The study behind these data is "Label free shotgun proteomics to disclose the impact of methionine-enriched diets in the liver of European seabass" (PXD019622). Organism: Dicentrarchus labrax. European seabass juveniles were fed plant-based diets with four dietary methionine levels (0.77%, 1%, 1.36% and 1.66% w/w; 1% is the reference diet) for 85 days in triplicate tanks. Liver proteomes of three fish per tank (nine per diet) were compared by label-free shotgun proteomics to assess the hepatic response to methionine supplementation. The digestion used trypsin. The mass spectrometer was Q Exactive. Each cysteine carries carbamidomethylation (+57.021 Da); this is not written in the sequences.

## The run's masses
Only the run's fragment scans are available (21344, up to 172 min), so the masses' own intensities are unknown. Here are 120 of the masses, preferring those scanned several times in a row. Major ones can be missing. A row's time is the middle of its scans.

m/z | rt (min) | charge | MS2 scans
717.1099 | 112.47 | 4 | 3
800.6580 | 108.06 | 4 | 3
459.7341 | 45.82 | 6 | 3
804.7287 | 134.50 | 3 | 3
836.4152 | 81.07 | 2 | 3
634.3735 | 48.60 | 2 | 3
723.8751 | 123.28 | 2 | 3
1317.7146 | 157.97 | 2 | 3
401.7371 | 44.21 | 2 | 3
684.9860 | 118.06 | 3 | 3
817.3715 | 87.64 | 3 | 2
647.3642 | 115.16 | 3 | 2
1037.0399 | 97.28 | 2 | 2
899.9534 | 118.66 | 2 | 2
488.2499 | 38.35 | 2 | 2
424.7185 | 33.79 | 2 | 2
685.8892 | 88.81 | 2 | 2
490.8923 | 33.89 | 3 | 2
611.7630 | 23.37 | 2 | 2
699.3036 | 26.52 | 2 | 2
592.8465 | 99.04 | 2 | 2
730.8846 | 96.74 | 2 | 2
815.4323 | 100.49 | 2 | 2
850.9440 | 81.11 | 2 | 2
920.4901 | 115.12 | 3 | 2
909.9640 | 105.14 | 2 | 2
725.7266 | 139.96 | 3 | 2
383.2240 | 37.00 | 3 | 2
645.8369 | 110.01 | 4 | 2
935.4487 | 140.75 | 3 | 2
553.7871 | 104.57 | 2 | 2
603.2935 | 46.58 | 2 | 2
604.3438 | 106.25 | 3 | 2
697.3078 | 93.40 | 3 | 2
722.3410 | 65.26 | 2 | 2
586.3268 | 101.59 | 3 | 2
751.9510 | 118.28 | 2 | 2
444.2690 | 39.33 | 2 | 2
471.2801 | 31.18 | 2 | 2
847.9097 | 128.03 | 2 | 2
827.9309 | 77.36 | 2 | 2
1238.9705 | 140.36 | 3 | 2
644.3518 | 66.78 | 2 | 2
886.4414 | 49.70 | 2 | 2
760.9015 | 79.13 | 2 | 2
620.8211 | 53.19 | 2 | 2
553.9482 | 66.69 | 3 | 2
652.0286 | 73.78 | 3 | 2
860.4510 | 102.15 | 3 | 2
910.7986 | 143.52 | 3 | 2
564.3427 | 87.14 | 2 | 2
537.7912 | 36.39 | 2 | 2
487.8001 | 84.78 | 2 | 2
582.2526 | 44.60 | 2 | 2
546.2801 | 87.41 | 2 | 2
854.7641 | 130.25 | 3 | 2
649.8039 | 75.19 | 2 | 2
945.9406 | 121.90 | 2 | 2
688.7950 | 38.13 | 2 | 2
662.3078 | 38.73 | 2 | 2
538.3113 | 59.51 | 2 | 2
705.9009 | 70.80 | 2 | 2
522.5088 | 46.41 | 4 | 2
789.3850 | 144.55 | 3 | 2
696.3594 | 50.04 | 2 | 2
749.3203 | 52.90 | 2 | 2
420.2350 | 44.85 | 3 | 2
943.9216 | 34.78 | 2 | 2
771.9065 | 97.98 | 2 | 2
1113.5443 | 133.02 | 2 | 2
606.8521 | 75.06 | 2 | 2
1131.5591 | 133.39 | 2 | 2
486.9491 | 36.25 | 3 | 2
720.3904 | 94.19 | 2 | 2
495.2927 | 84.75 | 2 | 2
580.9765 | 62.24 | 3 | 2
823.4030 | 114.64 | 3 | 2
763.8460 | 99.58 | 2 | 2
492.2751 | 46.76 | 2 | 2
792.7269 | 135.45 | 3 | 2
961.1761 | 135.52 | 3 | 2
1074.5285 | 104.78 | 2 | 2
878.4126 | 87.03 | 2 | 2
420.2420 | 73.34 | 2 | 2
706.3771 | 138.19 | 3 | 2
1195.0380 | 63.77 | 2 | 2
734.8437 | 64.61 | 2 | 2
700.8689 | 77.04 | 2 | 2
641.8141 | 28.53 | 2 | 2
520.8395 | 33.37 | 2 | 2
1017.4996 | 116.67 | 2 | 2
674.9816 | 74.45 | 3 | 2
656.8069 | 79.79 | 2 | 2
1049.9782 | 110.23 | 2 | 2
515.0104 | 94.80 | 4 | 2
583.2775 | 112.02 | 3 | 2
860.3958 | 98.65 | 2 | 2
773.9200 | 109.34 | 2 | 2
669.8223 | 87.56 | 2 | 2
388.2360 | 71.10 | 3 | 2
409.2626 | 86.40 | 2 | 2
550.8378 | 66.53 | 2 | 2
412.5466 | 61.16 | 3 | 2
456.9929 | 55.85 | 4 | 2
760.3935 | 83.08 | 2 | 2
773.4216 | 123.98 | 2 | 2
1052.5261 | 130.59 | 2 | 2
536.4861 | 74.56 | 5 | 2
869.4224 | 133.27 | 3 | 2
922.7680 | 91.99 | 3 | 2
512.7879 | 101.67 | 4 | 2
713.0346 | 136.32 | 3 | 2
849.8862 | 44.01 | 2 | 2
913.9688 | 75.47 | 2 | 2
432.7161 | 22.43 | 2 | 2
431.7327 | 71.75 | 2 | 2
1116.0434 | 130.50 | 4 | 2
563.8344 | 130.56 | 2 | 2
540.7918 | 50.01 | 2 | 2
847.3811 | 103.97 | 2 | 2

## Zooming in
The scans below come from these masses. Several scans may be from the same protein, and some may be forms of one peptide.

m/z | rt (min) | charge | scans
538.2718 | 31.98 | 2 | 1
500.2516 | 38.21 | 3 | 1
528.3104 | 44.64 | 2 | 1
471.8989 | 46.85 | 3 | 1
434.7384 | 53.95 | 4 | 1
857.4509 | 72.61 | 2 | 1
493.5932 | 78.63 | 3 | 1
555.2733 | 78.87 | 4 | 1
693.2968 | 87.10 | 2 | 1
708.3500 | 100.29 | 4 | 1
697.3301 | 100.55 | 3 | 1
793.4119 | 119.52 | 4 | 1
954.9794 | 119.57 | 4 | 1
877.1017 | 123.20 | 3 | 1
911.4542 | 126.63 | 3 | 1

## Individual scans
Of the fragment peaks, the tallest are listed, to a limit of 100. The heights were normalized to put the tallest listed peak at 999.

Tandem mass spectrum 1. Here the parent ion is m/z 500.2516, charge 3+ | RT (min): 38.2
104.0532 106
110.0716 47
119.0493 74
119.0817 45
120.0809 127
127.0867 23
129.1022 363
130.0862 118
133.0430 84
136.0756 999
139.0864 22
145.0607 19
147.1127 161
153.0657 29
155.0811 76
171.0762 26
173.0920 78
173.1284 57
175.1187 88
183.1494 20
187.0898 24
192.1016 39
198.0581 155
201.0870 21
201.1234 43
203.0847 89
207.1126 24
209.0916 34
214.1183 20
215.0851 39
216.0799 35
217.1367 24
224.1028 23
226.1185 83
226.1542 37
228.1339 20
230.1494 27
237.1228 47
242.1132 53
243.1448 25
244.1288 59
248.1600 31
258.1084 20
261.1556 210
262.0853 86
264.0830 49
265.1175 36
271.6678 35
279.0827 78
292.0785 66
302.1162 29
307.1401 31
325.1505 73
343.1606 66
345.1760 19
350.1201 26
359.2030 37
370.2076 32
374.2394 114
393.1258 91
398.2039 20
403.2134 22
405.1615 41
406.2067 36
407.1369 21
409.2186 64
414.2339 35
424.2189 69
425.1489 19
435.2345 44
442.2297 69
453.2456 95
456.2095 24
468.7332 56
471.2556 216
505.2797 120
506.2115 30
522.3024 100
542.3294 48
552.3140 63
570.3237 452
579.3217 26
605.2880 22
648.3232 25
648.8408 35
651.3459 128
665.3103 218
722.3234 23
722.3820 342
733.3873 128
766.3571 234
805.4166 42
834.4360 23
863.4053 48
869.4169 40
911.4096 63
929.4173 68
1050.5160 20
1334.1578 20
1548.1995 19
Ions assigned:
y1 147.1127
y2 261.1556
y3 374.2394
y4 505.2797
y5 665.3103
y6 766.3571
y7 929.4173
b2 226.1542
b4 370.2076
b5 471.2556
b6 570.3237
b7 733.3873
b8 834.4360
y1-H2O 129.1022
y1-NH3 130.0862
y2-H2O 243.1448
y2-NH3 244.1288
y7-H2O 911.4096
y7-H2O++ 456.2095
b5-H2O 453.2456
b6-H2O 552.3140
a6 542.3294
int PG-CO 127.0867
int GS 145.0607
int PG 155.0811
int TV-CO 173.1284
int TV 201.1234
int PGS-H2O 224.1028
int LN 228.1339
int YT-CO 237.1228
int PGS 242.1132
int TC 262.0853
int CM-CO 264.0830
int YT 265.1175
int CM 292.0785
int PGST 343.1606
int GSTV 345.1760
int TCM 393.1258
int CML 405.1615
int YTC-H2O 407.1369
int YTC 425.1489
int PGSTV 442.2297
int TCML 506.2115
int PGSTVY 605.2880
Imm-M 104.0532
Imm-C(cam) 133.0430
Imm-Y 136.0756
Call: KPGSTVYTCMLNK
Confidence: very strong, 99%
Protein: Sarcosine dehydrogenase, mitochondrial (sardh, A0A8C4IHZ6)

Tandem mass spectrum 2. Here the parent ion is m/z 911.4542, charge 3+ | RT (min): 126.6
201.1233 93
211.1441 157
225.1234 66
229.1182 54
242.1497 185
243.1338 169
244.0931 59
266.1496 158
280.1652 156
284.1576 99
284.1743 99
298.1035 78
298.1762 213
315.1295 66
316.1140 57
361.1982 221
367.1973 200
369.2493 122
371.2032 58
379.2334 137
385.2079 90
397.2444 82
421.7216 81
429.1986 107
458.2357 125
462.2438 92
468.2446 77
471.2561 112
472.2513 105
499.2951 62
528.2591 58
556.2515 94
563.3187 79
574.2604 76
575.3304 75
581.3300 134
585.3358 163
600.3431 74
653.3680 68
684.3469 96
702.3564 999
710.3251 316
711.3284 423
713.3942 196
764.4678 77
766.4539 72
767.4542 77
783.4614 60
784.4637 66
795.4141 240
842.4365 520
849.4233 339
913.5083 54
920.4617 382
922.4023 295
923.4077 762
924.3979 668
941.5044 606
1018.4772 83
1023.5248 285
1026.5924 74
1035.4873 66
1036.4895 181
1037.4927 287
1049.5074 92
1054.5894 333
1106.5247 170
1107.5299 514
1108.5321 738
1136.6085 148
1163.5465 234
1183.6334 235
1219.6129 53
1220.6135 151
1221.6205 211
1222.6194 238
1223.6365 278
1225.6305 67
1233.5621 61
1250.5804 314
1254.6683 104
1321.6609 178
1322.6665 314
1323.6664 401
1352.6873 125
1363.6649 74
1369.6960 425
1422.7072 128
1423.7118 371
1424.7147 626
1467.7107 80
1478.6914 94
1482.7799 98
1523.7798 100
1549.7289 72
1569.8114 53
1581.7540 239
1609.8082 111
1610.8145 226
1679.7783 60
Ions assigned:
y2 284.1743
y3 371.2032
y4 458.2357
y6 702.3564
y7 849.4233
y8 920.4617
y9 1049.5074
y10 1163.5465
y11 1250.5804
y12 1363.6649
y13 1478.6914
y14 1549.7289
b4 472.2513
b5 585.3358
b6 713.3942
b7 842.4365
b7++ 421.7216
b8 941.5044
b8++ 471.2561
b9 1054.5894
b10 1183.6334
b11 1254.6683
b12 1369.6960
b13 1482.7799
b14 1569.8114
y6-H2O 684.3469
y11-NH3 1233.5621
a8 913.5083
a9 1026.5924
int EAD-H2O 298.1035
int NEA 315.1295
int EAD 316.1140
int LEAD 429.1986
int PFSSH 556.2515
Call: SREVLQEVLEADLSNEAFPFSSHK
Confidence: very strong, 99%
Protein: Sarcosine dehydrogenase, mitochondrial (sardh, A0A8C4IHZ6)

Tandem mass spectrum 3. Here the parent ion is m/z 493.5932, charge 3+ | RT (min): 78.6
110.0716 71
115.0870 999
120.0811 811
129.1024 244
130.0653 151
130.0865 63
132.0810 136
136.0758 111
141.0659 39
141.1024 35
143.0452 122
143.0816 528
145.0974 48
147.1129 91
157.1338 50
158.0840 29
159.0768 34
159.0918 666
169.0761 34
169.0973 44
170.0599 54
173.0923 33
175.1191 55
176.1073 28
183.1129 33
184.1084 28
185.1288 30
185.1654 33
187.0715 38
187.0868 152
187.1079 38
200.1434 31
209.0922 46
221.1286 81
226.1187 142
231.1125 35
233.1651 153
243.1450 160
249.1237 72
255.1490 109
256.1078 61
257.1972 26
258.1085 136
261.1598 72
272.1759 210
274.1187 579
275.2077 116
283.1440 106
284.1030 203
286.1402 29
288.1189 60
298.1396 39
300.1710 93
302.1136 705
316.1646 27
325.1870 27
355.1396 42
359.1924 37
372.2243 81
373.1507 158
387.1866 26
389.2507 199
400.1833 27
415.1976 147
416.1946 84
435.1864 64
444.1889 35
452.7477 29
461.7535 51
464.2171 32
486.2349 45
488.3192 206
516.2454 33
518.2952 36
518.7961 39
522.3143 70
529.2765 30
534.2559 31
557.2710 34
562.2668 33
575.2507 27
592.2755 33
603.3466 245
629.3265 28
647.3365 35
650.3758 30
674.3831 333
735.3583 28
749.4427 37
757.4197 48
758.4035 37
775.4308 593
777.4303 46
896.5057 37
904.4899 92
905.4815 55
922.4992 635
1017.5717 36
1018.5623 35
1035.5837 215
Ions assigned:
y1 147.1129
y2 275.2077
y3 389.2507
y4 488.3192
y5 603.3466
y6 674.3831
y7 775.4308
y8 922.4992
y8++ 461.7535
y9 1035.5837
y9++ 518.2952
b2 143.0816
b3 258.1085
b4 444.1889
b5 557.2710
y1-H2O 129.1024
y1-NH3 130.0865
y2-H2O 257.1972
y3-NH3 372.2243
y7-H2O 757.4197
y7-NH3 758.4035
y8-H2O 904.4899
y8-NH3 905.4815
y8-H2O++ 452.7477
y9-H2O 1017.5717
y9-NH3 1018.5623
a2 115.0870
a4 416.1946
a5 529.2765
int TA-CO 145.0974
int AD-CO 159.0768
int TA 173.0923
int AD 187.0715
int FT-CO 221.1286
int FT-H2O 231.1125
int LF-CO 233.1651
int NK 243.1450
int FT 249.1237
int LF 261.1598
int WL-CO 272.1759
int DW-CO 274.1187
int ADV 286.1402
int TAD 288.1189
int WL 300.1710
int DW 302.1136
int ADW 373.1507
int TADV 387.1866
int ADVN 400.1833
int DWL 415.1976
int FTAD 435.1864
int ADWL 486.2349
int DWLF 562.2668
Imm-F 120.0811
Imm-W 159.0918
y9++ M+1 518.7961
Call: AADWLFTADVNKK
Confidence: very strong, 99%
Protein: Sarcosine dehydrogenase, mitochondrial (sardh, A0A8C4IHZ6)

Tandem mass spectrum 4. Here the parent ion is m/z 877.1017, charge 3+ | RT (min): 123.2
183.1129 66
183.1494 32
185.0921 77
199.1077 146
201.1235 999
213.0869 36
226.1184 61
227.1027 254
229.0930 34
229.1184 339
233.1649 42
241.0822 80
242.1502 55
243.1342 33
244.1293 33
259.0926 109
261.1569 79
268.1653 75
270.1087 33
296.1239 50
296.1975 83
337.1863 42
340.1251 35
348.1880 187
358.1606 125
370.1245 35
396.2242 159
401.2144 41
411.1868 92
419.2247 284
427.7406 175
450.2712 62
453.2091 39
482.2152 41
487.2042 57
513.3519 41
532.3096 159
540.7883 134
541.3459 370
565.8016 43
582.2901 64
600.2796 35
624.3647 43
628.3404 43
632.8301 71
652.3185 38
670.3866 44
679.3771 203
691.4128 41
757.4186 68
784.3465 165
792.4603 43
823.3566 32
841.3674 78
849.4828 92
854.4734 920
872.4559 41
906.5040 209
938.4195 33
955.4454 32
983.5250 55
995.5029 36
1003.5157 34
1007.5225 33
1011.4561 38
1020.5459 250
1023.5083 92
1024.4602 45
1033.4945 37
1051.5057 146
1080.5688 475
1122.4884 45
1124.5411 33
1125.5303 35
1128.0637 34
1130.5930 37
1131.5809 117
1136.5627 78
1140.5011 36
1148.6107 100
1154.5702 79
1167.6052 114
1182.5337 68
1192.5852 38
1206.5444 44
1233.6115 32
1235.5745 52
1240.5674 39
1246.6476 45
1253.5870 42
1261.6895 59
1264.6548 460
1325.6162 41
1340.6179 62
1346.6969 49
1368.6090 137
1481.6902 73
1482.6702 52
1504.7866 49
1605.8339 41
Ions assigned:
y2 261.1569
y3 348.1880
y4 419.2247
y5 532.3096
y6 679.3771
y7 792.4603
y8 849.4828
y9 906.5040
y10 1020.5459
y11 1148.6107
y12 1261.6895
y14 1504.7866
y15 1605.8339
y19++ 1007.5225
y21++ 1136.5627
b2 229.1184
b3 358.1606
b4 487.2042
b9 1024.4602
b11 1182.5337
b12 1368.6090
b13 1481.6902
y2-NH3 244.1293
y4-H2O 401.2144
y10-NH3 1003.5157
y11-H2O 1130.5930
y11-NH3 1131.5809
y11-H2O++ 565.8016
y21-NH3++ 1128.0637
y22-NH3++ 1192.5852
a2 201.1235
a12 1340.6179
int NGG 229.0930
int HTGW 482.2152
Call: DLEEETGLHTGWIQNGGLFIASNK
Confidence: very strong, 99%
Protein: Sarcosine dehydrogenase, mitochondrial (sardh, A0A8C4IHZ6)

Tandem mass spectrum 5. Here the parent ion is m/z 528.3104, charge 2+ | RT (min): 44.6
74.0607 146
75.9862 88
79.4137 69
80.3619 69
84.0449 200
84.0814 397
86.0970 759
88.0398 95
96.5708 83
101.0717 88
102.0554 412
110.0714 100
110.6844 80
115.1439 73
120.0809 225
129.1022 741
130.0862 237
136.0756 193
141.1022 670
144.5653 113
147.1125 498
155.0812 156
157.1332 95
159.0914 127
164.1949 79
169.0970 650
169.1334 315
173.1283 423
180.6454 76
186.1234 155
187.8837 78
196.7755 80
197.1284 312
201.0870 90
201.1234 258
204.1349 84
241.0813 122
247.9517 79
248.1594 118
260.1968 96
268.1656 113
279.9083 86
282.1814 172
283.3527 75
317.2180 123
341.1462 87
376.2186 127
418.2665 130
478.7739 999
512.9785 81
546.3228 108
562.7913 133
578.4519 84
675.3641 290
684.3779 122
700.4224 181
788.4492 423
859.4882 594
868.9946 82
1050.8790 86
Ions assigned:
y1 147.1125
y2 260.1968
y3 317.2180
y4 418.2665
y5 546.3228
y6 675.3641
y7 788.4492
y8 859.4882
y9++ 478.7739
b2 197.1284
b3 268.1656
y1-H2O 129.1022
y1-NH3 130.0862
a2 169.1334
int PAL 282.1814
Imm-T 74.0607
Imm-E-H2O 84.0449
Imm-K-NH3 84.0814
Imm-L/I 86.0970
Imm-Q 101.0717
Imm-E 102.0554
Call: VPALEQTGIK
Confidence: very strong, 99%
Protein: Sarcosine dehydrogenase, mitochondrial (sardh, A0A8C4IHZ6)

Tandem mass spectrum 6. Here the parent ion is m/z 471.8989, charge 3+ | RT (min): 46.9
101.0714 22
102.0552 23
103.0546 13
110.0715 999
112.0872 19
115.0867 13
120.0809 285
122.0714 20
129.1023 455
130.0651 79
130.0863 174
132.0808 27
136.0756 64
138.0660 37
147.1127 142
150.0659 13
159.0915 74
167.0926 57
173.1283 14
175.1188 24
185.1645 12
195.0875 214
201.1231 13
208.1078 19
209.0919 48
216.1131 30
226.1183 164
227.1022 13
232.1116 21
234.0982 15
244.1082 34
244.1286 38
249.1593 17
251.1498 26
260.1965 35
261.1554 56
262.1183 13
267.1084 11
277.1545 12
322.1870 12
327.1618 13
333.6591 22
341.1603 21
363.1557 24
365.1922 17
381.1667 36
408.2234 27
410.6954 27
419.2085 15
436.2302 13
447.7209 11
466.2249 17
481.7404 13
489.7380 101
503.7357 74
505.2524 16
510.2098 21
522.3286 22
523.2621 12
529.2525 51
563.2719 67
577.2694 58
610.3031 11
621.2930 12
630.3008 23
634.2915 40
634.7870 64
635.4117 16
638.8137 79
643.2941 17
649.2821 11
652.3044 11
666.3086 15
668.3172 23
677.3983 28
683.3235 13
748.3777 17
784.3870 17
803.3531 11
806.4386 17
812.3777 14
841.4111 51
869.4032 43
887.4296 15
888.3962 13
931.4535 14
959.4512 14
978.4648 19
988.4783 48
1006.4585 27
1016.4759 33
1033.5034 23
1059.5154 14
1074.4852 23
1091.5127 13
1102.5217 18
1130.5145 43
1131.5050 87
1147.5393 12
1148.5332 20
Ions assigned:
y1 147.1127
y2 261.1554
y3 408.2234
y6 748.3777
y9++ 610.3031
y10++ 638.8137
b2 195.0875
b3 381.1667
b4 510.2098
b5 666.3086
b5++ 333.6591
b7++ 410.6954
b8 1006.4585
b8++ 503.7357
b9++ 577.2694
b10++ 634.2915
y1-H2O 129.1023
y1-NH3 130.0863
y2-NH3 244.1286
y10-NH3++ 630.3008
b3-H2O 363.1557
b5-NH3 649.2821
b7-NH3 803.3531
a2 167.0926
a8 978.4648
prec-NH3+++ 466.2249
int GW-CO 216.1131
int GW 244.1082
int FN 262.1183
int PGW 341.1603
int GWER 529.2525
Imm-E 102.0552
Imm-H 110.0715
Imm-R-NH3 112.0872
Imm-F 120.0809
Imm-W 159.0915
Call: HGWERPGWFNK
Confidence: very strong, 99%
Protein: Sarcosine dehydrogenase, mitochondrial (sardh, A0A8C4IHZ6)

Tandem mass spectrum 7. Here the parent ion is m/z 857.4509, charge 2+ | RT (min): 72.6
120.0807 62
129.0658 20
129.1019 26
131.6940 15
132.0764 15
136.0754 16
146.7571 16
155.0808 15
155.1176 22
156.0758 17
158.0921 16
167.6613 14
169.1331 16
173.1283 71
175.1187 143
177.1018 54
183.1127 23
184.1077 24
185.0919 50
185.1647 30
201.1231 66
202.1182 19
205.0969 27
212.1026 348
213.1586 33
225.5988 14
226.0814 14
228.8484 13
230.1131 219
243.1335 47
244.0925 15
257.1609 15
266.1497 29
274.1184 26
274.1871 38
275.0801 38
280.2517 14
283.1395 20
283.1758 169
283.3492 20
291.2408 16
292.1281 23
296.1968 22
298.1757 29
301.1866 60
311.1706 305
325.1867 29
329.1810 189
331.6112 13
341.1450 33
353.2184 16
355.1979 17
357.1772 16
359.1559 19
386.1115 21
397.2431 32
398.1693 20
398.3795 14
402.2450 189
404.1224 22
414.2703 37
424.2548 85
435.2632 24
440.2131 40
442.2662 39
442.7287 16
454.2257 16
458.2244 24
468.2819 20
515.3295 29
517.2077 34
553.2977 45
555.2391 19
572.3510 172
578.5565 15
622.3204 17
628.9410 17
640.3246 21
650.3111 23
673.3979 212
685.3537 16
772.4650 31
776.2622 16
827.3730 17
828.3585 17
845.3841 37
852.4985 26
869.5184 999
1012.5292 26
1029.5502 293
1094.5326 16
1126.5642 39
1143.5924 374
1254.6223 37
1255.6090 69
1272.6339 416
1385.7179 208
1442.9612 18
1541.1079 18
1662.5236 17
Ions assigned:
y1 175.1187
y2 274.1871
y3 402.2450
y4 515.3295
y5 572.3510
y6 673.3979
y7 772.4650
y8 869.5184
y8++ 435.2632
y9 1029.5502
y10 1143.5924
y11 1272.6339
y12 1385.7179
b2 129.0658
b3 230.1131
b4 329.1810
b5 442.2662
b7 685.3537
b8 845.3841
y1-NH3 158.0921
y2-NH3 257.1609
y8-NH3 852.4985
y9-NH3 1012.5292
y10-NH3 1126.5642
y11-H2O 1254.6223
y11-NH3 1255.6090
b3-H2O 212.1026
b4-H2O 311.1706
b5-H2O 424.2548
b6-H2O 553.2977
b8-H2O 827.3730
b8-NH3 828.3585
a3 202.1182
a4 301.1866
a5 414.2703
int TV-CO 173.1283
int TV-H2O 183.1127
int VI-CO 185.1647
int TV 201.1231
int VI 213.1586
int EN-H2O 226.0814
int IE 243.1335
int EN 244.0925
int NC 275.0801
int PVT 298.1757
int PVTG 355.1979
int IEN 357.1772
int ENC-H2O 386.1115
int ENC 404.1224
int PVTGI 468.2819
int IENC 517.2077
Call: GATVIENCPVTGIQVR
Confidence: very strong, 99%
Protein: Sarcosine dehydrogenase, mitochondrial (sardh, A0A8C4IHZ6)

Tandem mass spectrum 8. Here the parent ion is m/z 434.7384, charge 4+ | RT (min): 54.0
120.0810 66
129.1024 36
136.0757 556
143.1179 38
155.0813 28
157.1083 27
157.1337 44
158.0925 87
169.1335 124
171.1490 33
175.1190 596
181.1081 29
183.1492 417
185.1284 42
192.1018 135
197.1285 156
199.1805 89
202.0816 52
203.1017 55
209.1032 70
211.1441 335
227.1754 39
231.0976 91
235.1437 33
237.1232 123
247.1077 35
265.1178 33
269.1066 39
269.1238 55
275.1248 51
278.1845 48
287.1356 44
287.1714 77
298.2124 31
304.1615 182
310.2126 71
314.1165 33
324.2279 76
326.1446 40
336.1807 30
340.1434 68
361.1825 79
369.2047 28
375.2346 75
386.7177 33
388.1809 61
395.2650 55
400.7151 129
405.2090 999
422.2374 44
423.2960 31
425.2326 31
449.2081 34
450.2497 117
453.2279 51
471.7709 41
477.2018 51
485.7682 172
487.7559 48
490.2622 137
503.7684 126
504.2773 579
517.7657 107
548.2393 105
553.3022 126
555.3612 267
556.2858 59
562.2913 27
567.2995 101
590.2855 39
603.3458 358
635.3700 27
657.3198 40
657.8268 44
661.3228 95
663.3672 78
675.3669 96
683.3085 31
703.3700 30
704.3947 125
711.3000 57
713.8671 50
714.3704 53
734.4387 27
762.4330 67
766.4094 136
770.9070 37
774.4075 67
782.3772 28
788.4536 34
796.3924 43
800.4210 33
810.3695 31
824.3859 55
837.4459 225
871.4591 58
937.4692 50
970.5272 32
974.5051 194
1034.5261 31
Ions assigned:
y1 175.1190
y2 304.1615
y3 405.2090
y4 504.2773
y5 603.3458
y6 766.4094
y7 837.4459
y8 974.5051
y8++ 487.7559
y9++ 556.2858
y11++ 657.3198
y12++ 713.8671
b2 197.1285
b3 310.2126
b4 423.2960
b7 762.4330
b8++ 450.2497
b9 970.5272
b9++ 485.7682
b10++ 567.2995
y1-H2O 157.1083
y1-NH3 158.0925
y2-NH3 287.1356
y3-NH3 388.1809
a2 169.1335
a7 734.4387
int IA-CO 157.1337
int HA-CO 181.1081
int PL-CO 183.1492
int IA 185.1284
int LI-CO 199.1805
int TE-CO 203.1017
int HA 209.1032
int PL 211.1441
int LI 227.1754
int TE 231.0976
int MH 269.1066
int HH 275.1248
int LIA 298.2124
int PLI 324.2279
int AMH 340.1434
int PLIA 395.2650
int IAMH 453.2279
int AMHH 477.2018
int PLIAMH 663.3672
Imm-Y 136.0757
y11++ M+1 657.8268
y12++ M+1 714.3704
Call: VPLIAMHHAYVVTER
Confidence: very strong, 99%
Protein: Sarcosine dehydrogenase, mitochondrial (sardh, A0A8C4IHZ6)

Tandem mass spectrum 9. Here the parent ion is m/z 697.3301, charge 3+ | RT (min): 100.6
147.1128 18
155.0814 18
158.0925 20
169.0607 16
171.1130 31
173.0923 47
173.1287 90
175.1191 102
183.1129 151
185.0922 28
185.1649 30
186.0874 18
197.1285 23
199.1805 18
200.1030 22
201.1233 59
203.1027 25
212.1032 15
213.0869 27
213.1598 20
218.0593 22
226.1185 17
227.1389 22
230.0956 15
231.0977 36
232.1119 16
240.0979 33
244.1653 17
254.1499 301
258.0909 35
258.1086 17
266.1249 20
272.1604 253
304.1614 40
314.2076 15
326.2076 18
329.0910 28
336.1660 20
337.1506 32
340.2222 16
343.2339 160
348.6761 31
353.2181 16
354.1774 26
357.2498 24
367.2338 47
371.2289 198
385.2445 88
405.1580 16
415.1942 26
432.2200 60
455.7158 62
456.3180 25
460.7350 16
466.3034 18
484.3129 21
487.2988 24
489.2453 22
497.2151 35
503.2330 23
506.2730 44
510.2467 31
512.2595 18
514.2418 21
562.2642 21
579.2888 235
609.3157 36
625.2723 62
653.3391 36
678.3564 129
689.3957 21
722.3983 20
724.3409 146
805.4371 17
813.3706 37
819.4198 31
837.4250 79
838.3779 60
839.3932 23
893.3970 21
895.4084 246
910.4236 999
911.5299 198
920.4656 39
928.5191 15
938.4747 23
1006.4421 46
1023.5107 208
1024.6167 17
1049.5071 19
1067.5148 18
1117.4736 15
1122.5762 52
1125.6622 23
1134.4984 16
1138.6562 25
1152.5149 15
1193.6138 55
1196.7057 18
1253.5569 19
Ions assigned:
y1 175.1191
y2 304.1614
y3 432.2200
y4 579.2888
y5 678.3564
y7 895.4084
y9 1152.5149
y10 1253.5569
b2 213.0869
b4 497.2151
b5 625.2723
b6 724.3409
b7 837.4250
b8 938.4747
b9 1067.5148
y1-NH3 158.0925
y3-NH3 415.1942
y4-NH3 562.2642
y8-NH3 1006.4421
y8-H2O++ 503.2330
y9-H2O 1134.4984
b7-H2O 819.4198
b8-H2O 920.4656
b8-H2O++ 460.7350
b9-H2O 1049.5071
a2 185.0922
int VLT 314.2076
int PFHQ 510.2467
int FHQV 512.2595
int PFHQV 609.3157
int PFHQVL 722.3983
Call: DPFHQVLTEQGCVFQER
Confidence: very strong, 99%
Protein: Sarcosine dehydrogenase, mitochondrial (sardh, A0A8C4IHZ6)

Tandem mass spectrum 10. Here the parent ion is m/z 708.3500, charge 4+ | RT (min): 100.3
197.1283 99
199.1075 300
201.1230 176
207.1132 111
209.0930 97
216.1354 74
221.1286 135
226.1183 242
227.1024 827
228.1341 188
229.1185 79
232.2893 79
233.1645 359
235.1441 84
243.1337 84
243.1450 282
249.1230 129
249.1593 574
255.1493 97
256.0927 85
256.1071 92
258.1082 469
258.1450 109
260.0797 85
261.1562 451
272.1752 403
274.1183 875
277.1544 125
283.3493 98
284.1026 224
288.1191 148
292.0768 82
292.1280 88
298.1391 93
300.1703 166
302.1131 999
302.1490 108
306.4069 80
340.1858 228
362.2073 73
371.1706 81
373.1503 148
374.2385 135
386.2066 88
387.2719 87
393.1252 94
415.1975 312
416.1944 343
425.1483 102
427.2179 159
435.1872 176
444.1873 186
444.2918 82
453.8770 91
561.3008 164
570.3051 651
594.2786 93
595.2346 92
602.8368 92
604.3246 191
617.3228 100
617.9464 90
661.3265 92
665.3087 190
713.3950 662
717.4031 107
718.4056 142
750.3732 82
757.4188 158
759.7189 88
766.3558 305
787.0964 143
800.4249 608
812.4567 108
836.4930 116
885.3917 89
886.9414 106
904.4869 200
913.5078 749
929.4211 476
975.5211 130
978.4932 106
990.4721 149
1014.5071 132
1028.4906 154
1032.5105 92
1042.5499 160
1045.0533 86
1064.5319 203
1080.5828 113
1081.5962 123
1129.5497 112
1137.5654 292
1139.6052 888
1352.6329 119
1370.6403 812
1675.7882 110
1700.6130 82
Against scan 1, this peptide measures about 1331.64 Da heavier. The peaks in common include scan 1's y2, y3, y5, y6 and y7.
Ions assigned:
y2 261.1562
y3 374.2385
y5 665.3087
y6 766.3558
y7 929.4211
y8 1028.4906
y9 1129.5497
y12 1370.6403
y20++ 1137.5654
b3 258.1082
b4 444.1873
y2-H2O 243.1450
y12-H2O 1352.6329
a4 416.1944
Call: AADWLFTADVNKKPGSTVYTCMLNK
Confidence: strong, 90%
Protein: Sarcosine dehydrogenase, mitochondrial (sardh, A0A8C4IHZ6)

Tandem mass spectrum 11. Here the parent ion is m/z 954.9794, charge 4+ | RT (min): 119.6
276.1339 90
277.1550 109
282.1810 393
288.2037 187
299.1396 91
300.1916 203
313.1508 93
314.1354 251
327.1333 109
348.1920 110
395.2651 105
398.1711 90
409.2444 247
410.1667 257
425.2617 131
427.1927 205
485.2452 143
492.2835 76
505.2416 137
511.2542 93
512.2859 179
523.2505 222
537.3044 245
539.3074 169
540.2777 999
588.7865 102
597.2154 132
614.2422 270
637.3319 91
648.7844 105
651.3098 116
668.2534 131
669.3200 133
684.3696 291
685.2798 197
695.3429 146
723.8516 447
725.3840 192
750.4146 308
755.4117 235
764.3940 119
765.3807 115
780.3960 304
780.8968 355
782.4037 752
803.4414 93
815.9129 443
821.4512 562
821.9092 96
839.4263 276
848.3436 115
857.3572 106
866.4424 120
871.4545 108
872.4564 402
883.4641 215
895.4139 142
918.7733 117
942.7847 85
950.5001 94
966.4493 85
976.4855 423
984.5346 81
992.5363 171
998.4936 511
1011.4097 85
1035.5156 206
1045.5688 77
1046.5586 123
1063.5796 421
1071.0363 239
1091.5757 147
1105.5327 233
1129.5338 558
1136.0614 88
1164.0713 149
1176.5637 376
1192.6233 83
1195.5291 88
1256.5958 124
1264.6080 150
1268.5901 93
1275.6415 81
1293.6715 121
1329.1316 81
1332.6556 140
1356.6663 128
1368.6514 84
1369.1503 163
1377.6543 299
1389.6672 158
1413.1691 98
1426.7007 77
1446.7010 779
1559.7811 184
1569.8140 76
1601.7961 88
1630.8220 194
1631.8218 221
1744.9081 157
Ions assigned:
y2 288.2037
y3 425.2617
y4 539.3074
y5 725.3840
y6 839.4263
y7 976.4855
y8 1105.5327
y9 1176.5637
y9++ 588.7865
y10 1275.6415
y11 1332.6556
y12 1389.6672
y12++ 695.3429
y13 1446.7010
y13++ 723.8516
y14 1559.7811
y14++ 780.3960
y15 1630.8220
y15++ 815.9129
y16++ 872.4564
y18++ 1035.5156
y19++ 1071.0363
y21++ 1164.0713
y23++ 1264.6080
y24++ 1329.1316
y25++ 1377.6543
y25+++ 918.7733
y26++ 1413.1691
b7 669.3200
b8 782.4037
b10 992.5363
b11 1063.5796
y25-H2O++ 1368.6514
y25-NH3++ 1369.1503
b7-H2O 651.3098
b8-H2O 764.3940
b8-NH3 765.3807
b11-H2O 1045.5688
b11-NH3 1046.5586
int YL 277.1550
int PLA 282.1810
int YY-CO 299.1396
int PGSA 313.1508
int PES 314.1354
int YY 327.1333
int YLA 348.1920
int LPLA 395.2651
int AYY 398.1711
int PGSAN 427.1927
int AYYL 511.2542
int PGSANL 540.2777
int PESNGE 614.2422
y14++ M+1 780.8968
y15 M+1 1631.8218
Call: LEPGSANLPLAPESNGEAYYLAIGGGVAEHNWNHIR
Confidence: strong, 90%
Protein: Sarcosine dehydrogenase, mitochondrial (sardh, A0A8C4IHZ6)

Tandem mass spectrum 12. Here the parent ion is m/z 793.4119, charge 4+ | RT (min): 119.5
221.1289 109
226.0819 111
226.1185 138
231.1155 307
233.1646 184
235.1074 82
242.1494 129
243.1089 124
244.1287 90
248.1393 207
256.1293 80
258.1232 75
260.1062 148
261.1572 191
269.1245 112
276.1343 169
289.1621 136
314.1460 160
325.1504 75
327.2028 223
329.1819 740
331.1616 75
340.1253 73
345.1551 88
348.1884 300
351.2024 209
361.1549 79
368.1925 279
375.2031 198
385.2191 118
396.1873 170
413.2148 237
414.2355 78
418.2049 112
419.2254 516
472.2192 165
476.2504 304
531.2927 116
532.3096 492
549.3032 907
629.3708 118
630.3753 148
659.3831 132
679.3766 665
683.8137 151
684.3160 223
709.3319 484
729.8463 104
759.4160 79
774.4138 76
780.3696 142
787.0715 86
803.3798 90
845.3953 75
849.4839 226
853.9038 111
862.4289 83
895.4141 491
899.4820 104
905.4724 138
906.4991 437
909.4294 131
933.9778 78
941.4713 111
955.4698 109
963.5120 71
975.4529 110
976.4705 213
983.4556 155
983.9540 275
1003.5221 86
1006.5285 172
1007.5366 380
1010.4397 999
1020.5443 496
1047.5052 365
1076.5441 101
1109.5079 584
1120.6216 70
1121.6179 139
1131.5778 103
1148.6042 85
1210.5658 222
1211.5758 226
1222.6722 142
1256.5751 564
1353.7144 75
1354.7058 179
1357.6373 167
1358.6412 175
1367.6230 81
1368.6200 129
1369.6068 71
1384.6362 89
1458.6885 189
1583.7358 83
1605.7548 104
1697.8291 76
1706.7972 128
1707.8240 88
Against scan 4, the neutral mass is about 541.34 Da heavier. The peaks in common include scan 4's y4, y5, y6, y8, y9, y10, y11 and y19++. Shifted by that mass: that scan's b3 to 899.4820 (b8 here).
Ions assigned:
y2 261.1572
y3 348.1884
y4 419.2254
y5 532.3096
y6 679.3766
y8 849.4839
y9 906.4991
y10 1020.5443
y11 1148.6042
y19++ 1007.5366
b3 327.2028
b4 414.2355
b6++ 329.1819
b8 899.4820
b16++ 862.4289
b17++ 955.4698
y2-NH3 244.1287
y3-NH3 331.1616
y10-NH3 1003.5221
y11-NH3 1131.5778
int TGW 345.1551
int GGLF 375.2031
int IQNG 413.2148
Call: NVISKDLEEETGLHTGWIQNGGLFIASNK
Confidence: very strong, 99%
Protein: Sarcosine dehydrogenase, mitochondrial (sardh, A0A8C4IHZ6)
Probably mixed in: SIQFVDWCPTGFK, charge 2, m/z 792.88; its peaks: y3 351.2024, b4 476.2504, y5 549.3032, y6 709.3319, y7 895.4141, y8 1010.4397, y9 1109.5079, y10 1256.5751, y11 1384.6362

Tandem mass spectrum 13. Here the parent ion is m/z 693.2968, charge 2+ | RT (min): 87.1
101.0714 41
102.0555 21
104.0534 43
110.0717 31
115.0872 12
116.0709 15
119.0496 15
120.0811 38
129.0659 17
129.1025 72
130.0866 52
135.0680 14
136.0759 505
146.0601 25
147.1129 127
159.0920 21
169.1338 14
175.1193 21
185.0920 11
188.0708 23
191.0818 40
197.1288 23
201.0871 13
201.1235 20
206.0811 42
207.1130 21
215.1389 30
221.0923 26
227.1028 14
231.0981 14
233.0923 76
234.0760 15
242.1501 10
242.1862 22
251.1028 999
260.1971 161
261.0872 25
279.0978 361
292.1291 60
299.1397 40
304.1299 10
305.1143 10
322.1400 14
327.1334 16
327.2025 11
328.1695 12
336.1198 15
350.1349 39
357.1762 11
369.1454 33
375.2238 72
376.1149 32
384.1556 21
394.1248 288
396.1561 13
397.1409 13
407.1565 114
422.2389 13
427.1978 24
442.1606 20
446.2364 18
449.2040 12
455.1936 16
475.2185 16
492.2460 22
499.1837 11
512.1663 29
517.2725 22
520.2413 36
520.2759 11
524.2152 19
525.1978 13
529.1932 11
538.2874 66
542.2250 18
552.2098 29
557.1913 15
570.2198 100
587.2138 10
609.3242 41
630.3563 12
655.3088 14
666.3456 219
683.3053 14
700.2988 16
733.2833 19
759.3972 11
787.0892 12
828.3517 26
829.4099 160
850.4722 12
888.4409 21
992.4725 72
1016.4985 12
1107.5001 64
Ions assigned:
y1 147.1129
y2 260.1971
y3 375.2238
y4 538.2874
y5 609.3242
y6 666.3456
y7 829.4099
y8 992.4725
y9 1107.5001
b2 279.0978
b3 394.1248
b4 557.1913
y1-H2O 129.1025
y1-NH3 130.0866
y2-H2O 242.1862
y4-H2O 520.2759
b2-H2O 261.0872
b3-H2O 376.1149
a2 251.1028
a4 529.1932
int GA-CO 101.0714
int GA 129.0659
int YG 221.0923
int YGA 292.1291
int YY-CO 299.1397
int YY 327.1334
int AYD 350.1349
int YYG 384.1556
int GAYD 407.1565
int YDY 442.1606
int YYGA 455.1936
int DYYG 499.1837
Imm-Y 136.0759
Call: DYDYYGAYDIK
Confidence: very strong, 99%
Protein: Sarcosine dehydrogenase, mitochondrial (sardh, A0A8C4IHZ6)

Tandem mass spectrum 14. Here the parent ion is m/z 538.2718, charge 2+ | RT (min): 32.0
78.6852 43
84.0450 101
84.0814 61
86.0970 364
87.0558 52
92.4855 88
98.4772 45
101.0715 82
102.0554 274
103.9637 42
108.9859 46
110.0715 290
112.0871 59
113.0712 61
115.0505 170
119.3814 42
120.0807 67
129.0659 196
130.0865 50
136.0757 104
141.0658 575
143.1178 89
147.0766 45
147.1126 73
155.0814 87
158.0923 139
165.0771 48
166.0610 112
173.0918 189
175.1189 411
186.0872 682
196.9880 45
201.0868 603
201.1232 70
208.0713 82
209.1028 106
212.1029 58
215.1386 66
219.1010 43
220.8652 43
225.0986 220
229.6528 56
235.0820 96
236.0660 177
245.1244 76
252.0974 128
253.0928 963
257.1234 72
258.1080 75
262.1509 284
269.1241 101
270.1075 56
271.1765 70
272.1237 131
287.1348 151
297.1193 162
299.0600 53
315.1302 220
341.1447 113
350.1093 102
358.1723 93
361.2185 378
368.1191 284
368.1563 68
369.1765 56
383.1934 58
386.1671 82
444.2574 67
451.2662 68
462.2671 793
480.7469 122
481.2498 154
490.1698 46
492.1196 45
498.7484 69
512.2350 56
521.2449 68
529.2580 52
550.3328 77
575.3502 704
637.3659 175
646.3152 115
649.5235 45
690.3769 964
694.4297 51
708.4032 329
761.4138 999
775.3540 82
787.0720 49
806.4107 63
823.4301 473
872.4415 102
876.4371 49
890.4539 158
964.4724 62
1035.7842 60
Ions assigned:
y1 175.1189
y2 262.1509
y3 361.2185
y4 462.2671
y5 575.3502
y6 690.3769
y7 761.4138
y8 890.4539
y9++ 481.2498
b2 115.0505
b3 186.0872
b4 315.1302
b5 386.1671
y2-NH3 245.1244
y4-H2O 444.2574
y8-H2O 872.4415
b4-H2O 297.1193
b5-H2O 368.1563
a2 87.0558
a3 158.0923
a4 287.1348
a5 358.1723
int GA-CO 101.0715
int GA 129.0659
int AE-CO 173.0918
int AE 201.0868
int TV 201.1232
int LT 215.1386
int GAE 258.1080
int AEA 272.1237
Imm-E-H2O 84.0450
Imm-L/I 86.0970
Imm-E 102.0554
Imm-R-NH3 112.0871
Call: GGAEADLTVSR
Confidence: very strong, 99%
Protein: Sarcosine dehydrogenase, mitochondrial (sardh, A0A8C4IHZ6)

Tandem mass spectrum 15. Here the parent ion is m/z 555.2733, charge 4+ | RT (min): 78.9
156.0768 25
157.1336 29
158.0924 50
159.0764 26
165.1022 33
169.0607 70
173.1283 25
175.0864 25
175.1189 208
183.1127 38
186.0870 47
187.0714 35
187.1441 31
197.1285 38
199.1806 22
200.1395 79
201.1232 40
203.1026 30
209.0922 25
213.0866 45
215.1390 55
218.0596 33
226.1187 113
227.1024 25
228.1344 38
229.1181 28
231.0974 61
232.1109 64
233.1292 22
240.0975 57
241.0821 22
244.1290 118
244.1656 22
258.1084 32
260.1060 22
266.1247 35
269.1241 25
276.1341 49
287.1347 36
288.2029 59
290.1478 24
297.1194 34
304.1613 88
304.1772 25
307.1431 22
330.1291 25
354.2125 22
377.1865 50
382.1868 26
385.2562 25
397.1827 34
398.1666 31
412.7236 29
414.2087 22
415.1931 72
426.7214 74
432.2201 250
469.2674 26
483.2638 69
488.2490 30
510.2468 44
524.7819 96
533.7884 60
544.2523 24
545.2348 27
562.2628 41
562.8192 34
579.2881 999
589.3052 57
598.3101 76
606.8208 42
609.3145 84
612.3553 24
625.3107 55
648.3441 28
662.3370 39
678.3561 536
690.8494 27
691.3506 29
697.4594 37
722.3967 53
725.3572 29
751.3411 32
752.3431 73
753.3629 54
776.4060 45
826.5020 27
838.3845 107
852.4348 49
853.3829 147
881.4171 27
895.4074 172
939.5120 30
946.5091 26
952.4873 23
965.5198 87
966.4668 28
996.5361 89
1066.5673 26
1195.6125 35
Compared with scan 9, this peptide measures about 128.10 Da heavier. The peaks in common include scan 9's y1, y2, y3, y4, y5 and y7. Shifted by that mass: scan 9's b4 to 625.3107 (b5 here), b5 to 753.3629 (b6 here), b6 to 852.4348 (b7 here), b7 to 965.5198 (b8 here), b8 to 1066.5673 (b9 here).
Ions assigned:
y1 175.1189
y2 304.1613
y3 432.2201
y4 579.2881
y4++ 290.1478
y5 678.3561
y6 838.3845
y7 895.4074
b2 244.1290
b4 488.2490
b5 625.3107
b6 753.3629
b6++ 377.1865
b7 852.4348
b7++ 426.7214
b8 965.5198
b8++ 483.2638
b9 1066.5673
b9++ 533.7884
b10 1195.6125
b10++ 598.3101
b11++ 662.3370
b12++ 690.8494
y1-NH3 158.0924
y2-NH3 287.1347
y3-H2O 414.2087
y3-NH3 415.1931
y4-NH3 562.2628
b2-H2O 226.1187
b2-NH3 227.1024
b9-H2O++ 524.7819
b10-H2O++ 589.3052
int QG 186.0870
int LT-CO 187.1441
int LT-H2O 197.1285
int QV-CO 200.1395
int TE-CO 203.1026
int DP 213.0866
int LT 215.1390
int GC 218.0596
int QV 228.1344
int TE 231.0974
int CV-CO 232.1109
int EQ-H2O 240.0975
int EQ 258.1084
int CV 260.1060
int HQ 266.1247
int FQ 276.1341
int PFH 382.1868
int PFHQ 510.2468
int PFHQV 609.3145
int PFHQVL 722.3967
b12++ M+1 691.3506
Call: KDPFHQVLTEQGCVFQER
Confidence: very strong, 99%
Protein: Sarcosine dehydrogenase, mitochondrial (sardh, A0A8C4IHZ6)

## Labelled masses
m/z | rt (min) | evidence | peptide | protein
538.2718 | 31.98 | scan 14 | GGAEADLTVSR | sardh
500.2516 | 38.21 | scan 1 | KPGSTVYTCMLNK | sardh
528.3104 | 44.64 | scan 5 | VPALEQTGIK | sardh
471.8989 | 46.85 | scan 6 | HGWERPGWFNK | sardh
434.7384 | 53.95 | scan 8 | VPLIAMHHAYVVTER | sardh
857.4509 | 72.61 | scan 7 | GATVIENCPVTGIQVR | sardh
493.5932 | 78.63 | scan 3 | AADWLFTADVNKK | sardh
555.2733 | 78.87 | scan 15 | KDPFHQVLTEQGCVFQER | sardh
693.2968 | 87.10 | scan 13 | DYDYYGAYDIK | sardh
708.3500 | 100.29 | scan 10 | AADWLFTADVNKKPGSTVYTCMLNK | sardh
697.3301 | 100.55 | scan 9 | DPFHQVLTEQGCVFQER | sardh
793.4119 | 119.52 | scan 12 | NVISKDLEEETGLHTGWIQNGGLFIASNK | sardh
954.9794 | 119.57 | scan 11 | LEPGSANLPLAPESNGEAYYLAIGGGVAEHNWNHIR | sardh
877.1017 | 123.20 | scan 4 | DLEEETGLHTGWIQNGGLFIASNK | sardh
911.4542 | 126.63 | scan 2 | SREVLQEVLEADLSNEAFPFSSHK | sardh

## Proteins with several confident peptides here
- Scans 1, 2, 3, 4, 5, 6, 7, 8, 9, 10, 11, 12, 13, 14 and 15: 15 peptides of Sarcosine dehydrogenase, mitochondrial (sardh, A0A8C4IHZ6). These scans cover residues 128-156, 225-240, 283-297, 365-374, 482-510, 518-528, 586-610, 612-658 and 687-710 of its 916 residues.